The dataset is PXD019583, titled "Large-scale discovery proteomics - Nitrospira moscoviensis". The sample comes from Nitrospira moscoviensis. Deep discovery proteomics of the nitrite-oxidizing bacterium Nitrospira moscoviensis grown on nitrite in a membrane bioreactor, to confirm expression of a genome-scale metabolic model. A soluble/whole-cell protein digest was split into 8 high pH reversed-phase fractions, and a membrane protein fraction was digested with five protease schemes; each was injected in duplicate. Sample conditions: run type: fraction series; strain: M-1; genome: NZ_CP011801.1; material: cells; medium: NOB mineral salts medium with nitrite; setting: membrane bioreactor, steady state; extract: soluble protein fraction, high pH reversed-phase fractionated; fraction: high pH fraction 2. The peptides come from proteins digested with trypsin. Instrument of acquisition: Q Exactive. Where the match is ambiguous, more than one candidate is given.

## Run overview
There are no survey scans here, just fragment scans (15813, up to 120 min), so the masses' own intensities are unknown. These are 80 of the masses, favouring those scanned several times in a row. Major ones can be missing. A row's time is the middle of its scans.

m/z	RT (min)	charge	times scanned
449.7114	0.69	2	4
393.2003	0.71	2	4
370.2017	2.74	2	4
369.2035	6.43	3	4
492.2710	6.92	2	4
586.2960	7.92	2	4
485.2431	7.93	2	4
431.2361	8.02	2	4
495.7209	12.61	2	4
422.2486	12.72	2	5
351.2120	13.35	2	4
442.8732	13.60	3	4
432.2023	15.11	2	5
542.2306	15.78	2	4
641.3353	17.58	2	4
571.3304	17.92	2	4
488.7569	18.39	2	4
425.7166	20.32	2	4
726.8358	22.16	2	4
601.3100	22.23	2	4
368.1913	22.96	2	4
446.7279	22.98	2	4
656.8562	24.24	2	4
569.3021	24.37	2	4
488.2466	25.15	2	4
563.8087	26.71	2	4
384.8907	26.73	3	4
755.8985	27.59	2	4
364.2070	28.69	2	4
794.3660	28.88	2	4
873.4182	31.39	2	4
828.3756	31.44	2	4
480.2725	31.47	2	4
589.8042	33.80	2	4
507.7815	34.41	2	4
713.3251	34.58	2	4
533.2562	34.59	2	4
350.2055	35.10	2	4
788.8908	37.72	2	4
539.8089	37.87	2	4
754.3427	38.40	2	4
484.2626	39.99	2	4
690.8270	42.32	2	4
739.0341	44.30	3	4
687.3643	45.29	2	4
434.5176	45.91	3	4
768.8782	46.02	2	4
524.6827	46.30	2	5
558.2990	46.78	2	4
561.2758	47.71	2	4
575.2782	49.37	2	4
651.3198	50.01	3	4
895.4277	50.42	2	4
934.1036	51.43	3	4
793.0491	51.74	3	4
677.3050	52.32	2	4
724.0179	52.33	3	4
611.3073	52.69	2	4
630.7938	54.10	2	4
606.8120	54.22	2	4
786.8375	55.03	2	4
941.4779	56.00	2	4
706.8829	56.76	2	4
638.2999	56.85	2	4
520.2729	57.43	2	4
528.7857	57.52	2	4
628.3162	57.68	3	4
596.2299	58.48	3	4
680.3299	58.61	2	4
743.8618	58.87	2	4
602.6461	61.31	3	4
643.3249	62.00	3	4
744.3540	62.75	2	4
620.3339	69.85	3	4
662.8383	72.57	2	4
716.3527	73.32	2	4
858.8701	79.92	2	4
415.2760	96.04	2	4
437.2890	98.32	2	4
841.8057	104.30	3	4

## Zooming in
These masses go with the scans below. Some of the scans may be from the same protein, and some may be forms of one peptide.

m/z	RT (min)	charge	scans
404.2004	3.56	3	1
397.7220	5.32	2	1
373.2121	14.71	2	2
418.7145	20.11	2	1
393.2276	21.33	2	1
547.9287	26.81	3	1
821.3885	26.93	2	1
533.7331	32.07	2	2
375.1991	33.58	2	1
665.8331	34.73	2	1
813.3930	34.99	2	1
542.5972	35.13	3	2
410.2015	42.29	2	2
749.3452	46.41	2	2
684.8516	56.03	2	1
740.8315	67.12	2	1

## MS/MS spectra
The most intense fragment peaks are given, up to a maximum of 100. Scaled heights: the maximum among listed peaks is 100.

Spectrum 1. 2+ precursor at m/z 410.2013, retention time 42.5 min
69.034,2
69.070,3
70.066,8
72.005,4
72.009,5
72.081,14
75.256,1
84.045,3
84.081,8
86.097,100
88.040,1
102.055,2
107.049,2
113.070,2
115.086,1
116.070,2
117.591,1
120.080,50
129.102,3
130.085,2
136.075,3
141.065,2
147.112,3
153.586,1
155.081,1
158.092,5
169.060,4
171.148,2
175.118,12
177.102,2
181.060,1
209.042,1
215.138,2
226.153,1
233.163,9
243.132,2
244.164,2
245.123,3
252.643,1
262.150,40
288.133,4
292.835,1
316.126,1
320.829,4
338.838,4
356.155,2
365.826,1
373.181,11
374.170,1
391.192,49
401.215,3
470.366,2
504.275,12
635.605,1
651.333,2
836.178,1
Candidate sequences: {"(pyro)-QGFIESR": 0.99}
From: Transcription elongation factor GreA (greA, A0A0K2GFI0)
Explained peaks: 84.045 -> a1, 86.097 -> immonium L/I, 102.055 -> immonium E, 120.080 -> immonium F, 141.065 -> a2, 158.092 -> y1-NH3, 169.060 -> b2, 175.118 -> y1, 215.138 -> int IE-CO, 243.132 -> int IE, 245.123 -> y2-NH3, 252.643 -> y4++, 262.150 -> y2, 288.133 -> a3, 316.126 -> b3, 373.181 -> y3-H2O, 391.192 -> y3, 504.275 -> y4

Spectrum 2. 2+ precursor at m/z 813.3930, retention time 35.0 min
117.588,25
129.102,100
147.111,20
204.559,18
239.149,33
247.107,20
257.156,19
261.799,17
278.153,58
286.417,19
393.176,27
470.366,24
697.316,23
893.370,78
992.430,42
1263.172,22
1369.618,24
Candidate sequences: {"KQYTLVGQDEADMK": 0.90}
From: Transcription elongation factor GreA (greA, A0A0K2GFI0)
Explained peaks: 129.102 -> y1-H2O, 147.111 -> y1, 239.149 -> b2-H2O, 257.156 -> b2, 278.153 -> y2, 393.176 -> y3, 893.370 -> y8, 992.430 -> y9, 1369.618 -> y12

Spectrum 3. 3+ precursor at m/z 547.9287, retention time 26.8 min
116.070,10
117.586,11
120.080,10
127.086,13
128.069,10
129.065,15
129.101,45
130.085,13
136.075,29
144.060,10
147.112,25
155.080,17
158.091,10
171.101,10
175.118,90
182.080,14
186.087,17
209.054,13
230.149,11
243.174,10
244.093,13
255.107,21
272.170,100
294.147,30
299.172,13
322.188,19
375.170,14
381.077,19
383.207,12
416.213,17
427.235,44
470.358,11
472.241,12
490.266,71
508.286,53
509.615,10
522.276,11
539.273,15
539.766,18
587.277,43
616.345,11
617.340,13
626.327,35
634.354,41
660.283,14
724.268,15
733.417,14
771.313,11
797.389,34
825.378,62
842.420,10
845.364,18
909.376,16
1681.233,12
Against scan 2, the neutral mass is about 15.99 Da heavier. The peaks in common include scan 2's y1. Shifted by that mass: scan 2's y2 to 294.147, y8 to 909.376.
Candidate sequences: {"KQYTLVGQDEADM(ox)K": 0.90}
From: Transcription elongation factor GreA (greA, A0A0K2GFI0)
Explained peaks: 120.080 -> b2-H2O++, 129.101 -> y1-H2O, 130.085 -> y1-NH3, 136.075 -> immonium Y, 147.112 -> y1, 230.149 -> y2-CH4SO, 294.147 -> y2, 416.213 -> y4-CH4SO, 616.345 -> b5-H2O, 617.340 -> b5-NH3, 634.354 -> b5, 660.283 -> y6-CH4SO, 724.268 -> y6, 733.417 -> b6, 845.364 -> y8-CH4SO, 909.376 -> y8

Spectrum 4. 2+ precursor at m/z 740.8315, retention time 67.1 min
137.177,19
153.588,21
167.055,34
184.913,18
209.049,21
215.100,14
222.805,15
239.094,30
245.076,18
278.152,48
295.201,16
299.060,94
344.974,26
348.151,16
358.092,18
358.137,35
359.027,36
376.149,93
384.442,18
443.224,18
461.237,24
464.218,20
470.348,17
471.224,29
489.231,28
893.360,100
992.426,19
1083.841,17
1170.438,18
Compared with scan 2, this peptide measures about 145.12 Da lighter. The peaks in common include scan 2's y2, y8 and y9.
Candidate sequences: {"(pyro)-QYTLVGQDEADMK": 0.90}
From: Transcription elongation factor GreA (greA, A0A0K2GFI0)
Explained peaks: 245.076 -> int DE, 278.152 -> y2, 348.151 -> a3, 358.137 -> b3-H2O, 376.149 -> b3, 461.237 -> a4, 464.218 -> y4, 471.224 -> b4-H2O, 489.231 -> b4, 893.360 -> y8, 992.426 -> y9

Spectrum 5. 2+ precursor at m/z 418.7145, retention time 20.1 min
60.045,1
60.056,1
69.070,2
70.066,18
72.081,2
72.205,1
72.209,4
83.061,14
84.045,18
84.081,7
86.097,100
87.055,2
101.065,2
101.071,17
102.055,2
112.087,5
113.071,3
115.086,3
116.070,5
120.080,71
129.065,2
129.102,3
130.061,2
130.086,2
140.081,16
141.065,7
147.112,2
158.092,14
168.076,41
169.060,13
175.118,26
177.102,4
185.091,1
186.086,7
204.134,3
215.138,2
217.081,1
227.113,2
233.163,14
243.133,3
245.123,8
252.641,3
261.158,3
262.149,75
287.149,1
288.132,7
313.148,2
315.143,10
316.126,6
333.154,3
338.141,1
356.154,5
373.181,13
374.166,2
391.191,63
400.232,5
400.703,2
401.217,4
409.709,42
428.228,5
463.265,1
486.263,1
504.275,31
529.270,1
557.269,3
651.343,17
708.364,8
Against scan 1, this peptide measures about 17.03 Da heavier. Recurring here: that scan's y1, y2, y3, y4 and y4++. Moved by the same mass: that scan's b2 to 186.086, b3 to 333.154.
Candidate sequences: {"QGFIESR": 0.99}
From: Transcription elongation factor GreA (greA, A0A0K2GFI0)
Explained peaks: 60.045 -> immonium S, 84.045 -> immonium E-H2O, 86.097 -> immonium L/I, 101.071 -> a1, 102.055 -> immonium E, 112.087 -> immonium R-NH3, 120.080 -> immonium F, 158.092 -> a2, 168.076 -> b2-H2O, 169.060 -> b2-NH3, 175.118 -> y1, 186.086 -> b2, 215.138 -> int IE-CO, 217.081 -> int ES, 233.163 -> int FI-CO, 243.133 -> int IE, 245.123 -> y2-NH3, 252.641 -> y4++, 261.158 -> int FI, 262.149 -> y2, 315.143 -> b3-H2O, 316.126 -> b3-NH3, 333.154 -> b3, 373.181 -> y3-H2O, 374.166 -> y3-NH3, 391.191 -> y3, 409.709 -> precursor-H2O++, 428.228 -> b4-H2O, 486.263 -> y4-H2O, 504.275 -> y4, 557.269 -> b5-H2O, 651.343 -> y5, 708.364 -> y6

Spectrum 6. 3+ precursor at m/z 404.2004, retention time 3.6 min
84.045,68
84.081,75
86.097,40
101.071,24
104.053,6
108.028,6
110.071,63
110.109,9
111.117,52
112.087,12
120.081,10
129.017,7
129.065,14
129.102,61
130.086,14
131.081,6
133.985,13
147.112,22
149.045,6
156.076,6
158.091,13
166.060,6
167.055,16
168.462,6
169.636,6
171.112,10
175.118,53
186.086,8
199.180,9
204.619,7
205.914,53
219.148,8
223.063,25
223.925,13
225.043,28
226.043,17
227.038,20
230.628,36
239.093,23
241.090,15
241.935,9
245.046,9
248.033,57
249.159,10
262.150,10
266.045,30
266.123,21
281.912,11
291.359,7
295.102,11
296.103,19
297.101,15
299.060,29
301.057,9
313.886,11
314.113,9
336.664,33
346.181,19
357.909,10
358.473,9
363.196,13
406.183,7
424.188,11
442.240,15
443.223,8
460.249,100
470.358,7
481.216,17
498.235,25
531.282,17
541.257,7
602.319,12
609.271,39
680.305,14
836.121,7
Candidate sequences: {"HQSAGQAAPTSR": 0.99}
From: PhoH-like protein (ybeZ, A0A0K2GJL4)
Explained peaks: 84.045 -> immonium Q-NH3, 101.071 -> immonium Q, 110.071 -> immonium H, 112.087 -> immonium R-NH3, 158.091 -> y1-NH3, 175.118 -> y1, 230.628 -> y4++, 262.150 -> y2, 266.123 -> b2, 363.196 -> y3, 406.183 -> b4-H2O, 424.188 -> b4, 442.240 -> y4-H2O, 443.223 -> y4-NH3, 460.249 -> y4, 481.216 -> b5, 531.282 -> y5, 602.319 -> y6, 609.271 -> b6, 680.305 -> b7

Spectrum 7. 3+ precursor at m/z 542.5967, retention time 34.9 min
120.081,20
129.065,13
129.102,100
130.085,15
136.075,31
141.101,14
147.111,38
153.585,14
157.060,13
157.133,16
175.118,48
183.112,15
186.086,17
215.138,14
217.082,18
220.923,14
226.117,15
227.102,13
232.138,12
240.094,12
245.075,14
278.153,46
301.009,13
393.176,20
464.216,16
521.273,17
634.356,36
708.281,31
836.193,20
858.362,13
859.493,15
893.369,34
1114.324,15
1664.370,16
Same neutral mass as scan 2, in a different charge state and at about the same time. Shared peaks include that scan's y1, y2, y3 and y8.
Candidate sequences: {"KQYTLVGQDEADMK": 0.99}
From: Transcription elongation factor GreA (greA, A0A0K2GFI0)
Explained peaks: 120.081 -> b2-H2O++, 129.102 -> y1-H2O, 130.085 -> y1-NH3, 136.075 -> immonium Y, 147.111 -> y1, 186.086 -> int GQ, 215.138 -> int TL, 217.082 -> int DE-CO, 245.075 -> int DE, 278.153 -> y2, 393.176 -> y3, 464.216 -> y4, 521.273 -> b4, 634.356 -> b5, 708.281 -> y6, 893.369 -> y8

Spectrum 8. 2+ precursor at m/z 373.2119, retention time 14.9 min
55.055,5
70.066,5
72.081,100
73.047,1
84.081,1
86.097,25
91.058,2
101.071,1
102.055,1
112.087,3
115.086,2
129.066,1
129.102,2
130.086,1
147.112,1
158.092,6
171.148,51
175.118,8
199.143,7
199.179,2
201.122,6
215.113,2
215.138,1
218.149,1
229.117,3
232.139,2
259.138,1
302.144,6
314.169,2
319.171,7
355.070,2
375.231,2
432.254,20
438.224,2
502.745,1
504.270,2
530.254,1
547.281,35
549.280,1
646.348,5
Candidate sequences: {"VVDISGR": 0.99}
From: Transcription elongation factor GreA (greA, A0A0K2GFI0)
Explained peaks: 72.081 -> immonium V, 86.097 -> immonium L/I, 112.087 -> immonium R-NH3, 158.092 -> y1-NH3, 171.148 -> a2, 175.118 -> y1, 199.143 -> b2, 201.122 -> int IS, 215.113 -> y2-NH3, 229.117 -> int DI, 232.139 -> y2, 302.144 -> y3-NH3, 314.169 -> b3, 319.171 -> y3, 432.254 -> y4, 530.254 -> y5-NH3, 547.281 -> y5, 646.348 -> y6

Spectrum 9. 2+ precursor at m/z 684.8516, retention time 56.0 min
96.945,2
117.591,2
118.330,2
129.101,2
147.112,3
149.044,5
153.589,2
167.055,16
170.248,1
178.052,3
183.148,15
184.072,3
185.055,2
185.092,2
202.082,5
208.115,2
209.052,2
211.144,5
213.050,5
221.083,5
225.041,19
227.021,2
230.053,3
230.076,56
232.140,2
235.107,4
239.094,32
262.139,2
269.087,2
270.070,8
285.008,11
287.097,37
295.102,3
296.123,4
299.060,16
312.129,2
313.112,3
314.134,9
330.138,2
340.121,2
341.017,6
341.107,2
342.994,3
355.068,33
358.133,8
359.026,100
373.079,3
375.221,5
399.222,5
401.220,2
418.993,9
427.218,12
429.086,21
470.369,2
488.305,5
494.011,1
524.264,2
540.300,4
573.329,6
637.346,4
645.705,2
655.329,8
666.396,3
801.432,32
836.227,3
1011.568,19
Candidate sequences: {"NDGAPIPSEILDK": 0.99}
From: histidine kinase (NITMOv2_0569, A0A0K2G7U8)
Explained peaks: 129.101 -> y1-H2O, 147.112 -> y1, 202.082 -> a2, 213.050 -> b2-NH3, 230.076 -> b2, 262.139 -> y2, 269.087 -> b3-H2O, 270.070 -> b3-NH3, 287.097 -> b3, 296.123 -> int PSE-H2O, 314.134 -> int PSE, 330.138 -> a4, 340.121 -> b4-H2O, 341.107 -> b4-NH3, 358.133 -> b4, 375.221 -> y3, 401.220 -> y7++, 427.218 -> int IPSE, 488.305 -> y4, 540.300 -> int PSEIL, 655.329 -> int PSEILD, 801.432 -> y7, 1011.568 -> y9

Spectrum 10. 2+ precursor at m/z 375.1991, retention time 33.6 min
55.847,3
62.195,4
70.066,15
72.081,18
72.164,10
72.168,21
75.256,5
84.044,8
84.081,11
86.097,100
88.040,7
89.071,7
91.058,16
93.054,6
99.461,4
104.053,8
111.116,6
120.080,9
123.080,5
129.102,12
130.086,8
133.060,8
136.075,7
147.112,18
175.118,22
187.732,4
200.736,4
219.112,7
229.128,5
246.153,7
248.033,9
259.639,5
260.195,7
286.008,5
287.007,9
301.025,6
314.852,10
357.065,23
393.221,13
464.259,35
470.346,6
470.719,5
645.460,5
Candidate sequences: {"DGLAFAR": 0.90}
From: Pyruvate carboxylase, subunit A (pycA, A0A0K2GAB2)
Explained peaks: 86.097 -> immonium L/I, 88.040 -> a1, 120.080 -> immonium F, 175.118 -> y1, 229.128 -> y2-NH3, 246.153 -> y2, 393.221 -> y3, 464.259 -> y4

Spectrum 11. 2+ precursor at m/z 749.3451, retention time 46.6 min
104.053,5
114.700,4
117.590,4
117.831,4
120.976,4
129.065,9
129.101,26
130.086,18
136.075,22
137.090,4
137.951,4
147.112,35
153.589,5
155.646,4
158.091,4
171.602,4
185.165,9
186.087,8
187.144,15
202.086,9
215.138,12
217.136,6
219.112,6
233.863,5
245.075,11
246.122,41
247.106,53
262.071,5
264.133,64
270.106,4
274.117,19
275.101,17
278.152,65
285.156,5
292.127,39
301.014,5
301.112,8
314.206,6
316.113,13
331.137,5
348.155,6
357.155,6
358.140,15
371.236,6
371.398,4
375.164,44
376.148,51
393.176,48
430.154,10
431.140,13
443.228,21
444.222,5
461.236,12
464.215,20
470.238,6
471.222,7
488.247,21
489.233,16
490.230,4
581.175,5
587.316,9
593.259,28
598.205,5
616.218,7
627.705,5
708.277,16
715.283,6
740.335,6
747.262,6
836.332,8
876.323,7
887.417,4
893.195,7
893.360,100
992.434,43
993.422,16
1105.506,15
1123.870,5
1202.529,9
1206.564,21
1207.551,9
Relative to scan 4, this peptide measures about 17.03 Da heavier. Recurring here: that scan's y2, y4, y8 and y9. Shifted by that mass: that scan's b3 to 393.176.
Candidate sequences: {"QYTLVGQDEADMK": 0.99}
From: Transcription elongation factor GreA (greA, A0A0K2GFI0)
Explained peaks: 104.053 -> immonium M, 129.101 -> y1-H2O, 130.086 -> y1-NH3, 136.075 -> immonium Y, 147.112 -> y1, 158.091 -> int GQ-CO, 186.087 -> int GQ, 187.144 -> int TL-CO, 215.138 -> int TL, 245.075 -> int DE, 264.133 -> a2, 274.117 -> b2-H2O, 275.101 -> b2-NH3, 278.152 -> y2, 285.156 -> int VGQ, 292.127 -> b2, 301.112 -> int GQD, 314.206 -> int TLV, 316.113 -> int DEA, 375.164 -> b3-H2O, 376.148 -> b3-NH3, 393.176 -> b3, 430.154 -> int GQDE, 431.140 -> int DEAD, 464.215 -> y4, 488.247 -> b4-H2O, 489.233 -> b4-NH3, 587.316 -> b5-H2O, 593.259 -> y5, 708.277 -> y6, 740.335 -> precursor-H2O++, 836.332 -> y7, 876.323 -> y8-NH3, 887.417 -> b8-H2O, 893.360 -> y8, 992.434 -> y9, 1105.506 -> b10, 1202.529 -> b11-H2O, 1206.564 -> y11

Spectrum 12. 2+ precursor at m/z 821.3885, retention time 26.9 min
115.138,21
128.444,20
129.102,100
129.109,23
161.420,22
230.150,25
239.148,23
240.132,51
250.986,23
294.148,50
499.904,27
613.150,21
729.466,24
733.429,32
Candidate sequences: {"KQYTLVGQDEADM(ox)K": 0.60}
From: Transcription elongation factor GreA (greA, A0A0K2GFI0), if the peptide is right
Explained peaks: 129.102 -> y1-H2O, 230.150 -> y2-CH4SO, 239.148 -> b2-H2O, 240.132 -> b2-NH3, 294.148 -> y2, 733.429 -> b6

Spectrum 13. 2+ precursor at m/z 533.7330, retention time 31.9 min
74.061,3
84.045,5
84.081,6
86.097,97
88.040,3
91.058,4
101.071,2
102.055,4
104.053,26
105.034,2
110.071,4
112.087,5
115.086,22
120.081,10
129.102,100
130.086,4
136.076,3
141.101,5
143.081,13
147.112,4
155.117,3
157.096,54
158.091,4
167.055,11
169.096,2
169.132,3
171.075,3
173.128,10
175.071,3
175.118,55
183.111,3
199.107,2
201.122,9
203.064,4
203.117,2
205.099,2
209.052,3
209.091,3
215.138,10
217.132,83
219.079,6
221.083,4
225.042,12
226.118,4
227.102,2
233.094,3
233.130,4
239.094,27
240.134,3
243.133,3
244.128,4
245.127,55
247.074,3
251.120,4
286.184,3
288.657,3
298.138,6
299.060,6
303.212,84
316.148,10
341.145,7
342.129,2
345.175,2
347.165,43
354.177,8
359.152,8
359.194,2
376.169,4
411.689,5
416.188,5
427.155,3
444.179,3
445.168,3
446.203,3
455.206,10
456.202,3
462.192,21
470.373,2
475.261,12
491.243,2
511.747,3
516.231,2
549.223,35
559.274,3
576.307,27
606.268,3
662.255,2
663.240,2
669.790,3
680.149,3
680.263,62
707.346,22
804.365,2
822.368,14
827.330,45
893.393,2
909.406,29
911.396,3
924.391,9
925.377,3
Candidate sequences: none found

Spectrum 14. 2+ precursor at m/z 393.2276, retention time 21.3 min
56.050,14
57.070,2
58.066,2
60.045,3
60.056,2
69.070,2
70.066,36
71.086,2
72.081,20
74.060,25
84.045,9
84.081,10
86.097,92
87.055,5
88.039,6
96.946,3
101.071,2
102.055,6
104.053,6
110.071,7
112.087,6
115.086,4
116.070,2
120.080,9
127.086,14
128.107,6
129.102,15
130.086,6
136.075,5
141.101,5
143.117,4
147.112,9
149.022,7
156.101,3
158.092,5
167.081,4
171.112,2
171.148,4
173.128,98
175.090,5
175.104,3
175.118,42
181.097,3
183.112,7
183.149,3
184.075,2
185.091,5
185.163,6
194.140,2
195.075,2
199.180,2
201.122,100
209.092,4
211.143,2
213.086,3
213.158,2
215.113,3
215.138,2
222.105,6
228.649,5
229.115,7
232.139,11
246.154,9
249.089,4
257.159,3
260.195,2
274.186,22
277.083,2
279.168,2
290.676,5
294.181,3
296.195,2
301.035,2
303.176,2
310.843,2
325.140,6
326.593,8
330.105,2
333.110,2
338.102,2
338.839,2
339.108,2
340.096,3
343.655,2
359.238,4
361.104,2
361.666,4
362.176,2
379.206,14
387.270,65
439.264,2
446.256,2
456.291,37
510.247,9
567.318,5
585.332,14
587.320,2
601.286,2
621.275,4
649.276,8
Candidate sequences: {"SIEPLAR": 0.99}
From: Putative ATP-dependent DNA helicase Lhr (NITMOv2_1042, A0A0K2G950)
Explained peaks: 60.045 -> a1, 70.066 -> immonium P, 84.045 -> immonium E-H2O, 86.097 -> immonium L/I, 102.055 -> immonium E, 112.087 -> immonium R-NH3, 158.092 -> y1-NH3, 173.128 -> a2, 175.118 -> y1, 183.112 -> b2-H2O, 183.149 -> int PL-CO, 201.122 -> b2, 211.143 -> int PL, 228.649 -> y4++, 246.154 -> y2, 359.238 -> y3, 439.264 -> y4-NH3, 456.291 -> y4, 567.318 -> y5-H2O, 585.332 -> y5

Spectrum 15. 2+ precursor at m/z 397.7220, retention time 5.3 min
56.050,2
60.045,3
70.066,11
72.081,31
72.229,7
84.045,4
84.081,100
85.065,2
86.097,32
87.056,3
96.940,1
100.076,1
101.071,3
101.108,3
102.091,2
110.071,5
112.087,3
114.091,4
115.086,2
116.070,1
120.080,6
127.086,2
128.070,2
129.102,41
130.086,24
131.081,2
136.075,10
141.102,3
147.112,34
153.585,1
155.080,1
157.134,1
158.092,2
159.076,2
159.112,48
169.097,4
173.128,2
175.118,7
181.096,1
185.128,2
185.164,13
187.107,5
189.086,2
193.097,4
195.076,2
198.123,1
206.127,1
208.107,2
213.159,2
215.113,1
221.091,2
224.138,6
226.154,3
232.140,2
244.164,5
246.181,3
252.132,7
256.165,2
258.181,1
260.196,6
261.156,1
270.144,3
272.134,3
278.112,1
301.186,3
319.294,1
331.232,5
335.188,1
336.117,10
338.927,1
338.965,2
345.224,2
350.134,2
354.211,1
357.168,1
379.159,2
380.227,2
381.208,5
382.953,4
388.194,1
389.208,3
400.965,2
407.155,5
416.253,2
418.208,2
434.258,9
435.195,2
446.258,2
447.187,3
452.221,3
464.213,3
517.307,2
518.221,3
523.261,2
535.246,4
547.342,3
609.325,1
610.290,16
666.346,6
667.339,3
Candidate sequences: {"KGYDALK": 0.99}
From: Transcription elongation factor GreA (greA, A0A0K2GFI0)
Explained peaks: 84.081 -> immonium K-NH3, 86.097 -> immonium L/I, 101.108 -> a1, 129.102 -> y1-H2O, 130.086 -> y1-NH3, 136.075 -> immonium Y, 147.112 -> y1, 169.097 -> b2-NH3, 260.196 -> y2, 331.232 -> y3, 336.117 -> int GYD, 350.134 -> int YDA, 389.208 -> precursor-NH3++, 407.155 -> int GYDA, 446.258 -> y4, 447.187 -> b4-NH3, 464.213 -> b4, 518.221 -> b5-NH3, 535.246 -> b5, 609.325 -> y5, 666.346 -> y6

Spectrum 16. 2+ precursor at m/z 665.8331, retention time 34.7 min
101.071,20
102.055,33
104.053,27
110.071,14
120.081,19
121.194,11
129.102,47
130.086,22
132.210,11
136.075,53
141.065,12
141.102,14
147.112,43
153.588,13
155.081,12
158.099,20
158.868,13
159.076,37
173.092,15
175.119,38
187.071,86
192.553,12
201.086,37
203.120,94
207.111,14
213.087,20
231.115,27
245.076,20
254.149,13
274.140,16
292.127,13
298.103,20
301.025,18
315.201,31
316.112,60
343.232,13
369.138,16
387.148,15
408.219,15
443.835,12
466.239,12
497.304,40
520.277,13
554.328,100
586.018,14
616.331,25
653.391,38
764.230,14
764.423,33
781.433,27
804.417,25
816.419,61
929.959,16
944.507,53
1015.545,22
Candidate sequences: {"ADEAYQVGPGPVK": 0.99}
From: Pyruvate carboxylase, subunit A (pycA, A0A0K2GAB2)
Explained peaks: 101.071 -> immonium Q, 102.055 -> immonium E, 129.102 -> y1-H2O, 130.086 -> y1-NH3, 136.075 -> immonium Y, 147.112 -> y1, 155.081 -> int GP, 159.076 -> a2, 173.092 -> int EA-CO, 187.071 -> b2, 201.086 -> int EA, 245.076 -> int DE, 254.149 -> int VGP, 292.127 -> int YQ, 298.103 -> b3-H2O, 316.112 -> b3, 343.232 -> y3, 369.138 -> b4-H2O, 387.148 -> b4, 497.304 -> y5, 554.328 -> y6, 653.391 -> y7, 764.423 -> y8-NH3, 944.507 -> y9, 1015.545 -> y10

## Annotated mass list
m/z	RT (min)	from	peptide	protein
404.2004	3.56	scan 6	HQSAGQAAPTSR	ybeZ
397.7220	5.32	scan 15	KGYDALK	greA
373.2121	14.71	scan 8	VVDISGR	greA
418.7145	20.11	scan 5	QGFIESR	greA
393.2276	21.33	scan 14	SIEPLAR	Putative ATP-dependent DNA helicase Lhr (A0A0K2G950)
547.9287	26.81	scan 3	KQYTLVGQDEADM(ox)K	greA
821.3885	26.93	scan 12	KQYTLVGQDEADM(ox)K (uncertain)	greA, if the peptide is right
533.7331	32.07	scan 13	unlabelled	-
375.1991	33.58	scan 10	DGLAFAR	pycA
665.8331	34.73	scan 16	ADEAYQVGPGPVK	pycA
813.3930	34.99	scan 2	KQYTLVGQDEADMK	greA
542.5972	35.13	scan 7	KQYTLVGQDEADMK	greA
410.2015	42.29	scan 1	(pyro)-QGFIESR	greA
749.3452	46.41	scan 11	QYTLVGQDEADMK	greA
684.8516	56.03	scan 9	NDGAPIPSEILDK	histidine kinase (A0A0K2G7U8)
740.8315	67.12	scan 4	(pyro)-QYTLVGQDEADMK	greA

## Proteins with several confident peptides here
- Scans 1, 2, 3, 4, 5, 7, 8, 11 and 15: 5 peptides of Transcription elongation factor GreA (greA, A0A0K2GFI0). These scans cover residues 8-14, 54-60, 73-79 and 101-114 of its 158 residues. Scan 12 may belong here too.
- Scans 10 and 16: 2 peptides of Pyruvate carboxylase, subunit A (pycA, A0A0K2GAB2). These scans cover residues 70-82 and 167-173 of its 497 residues.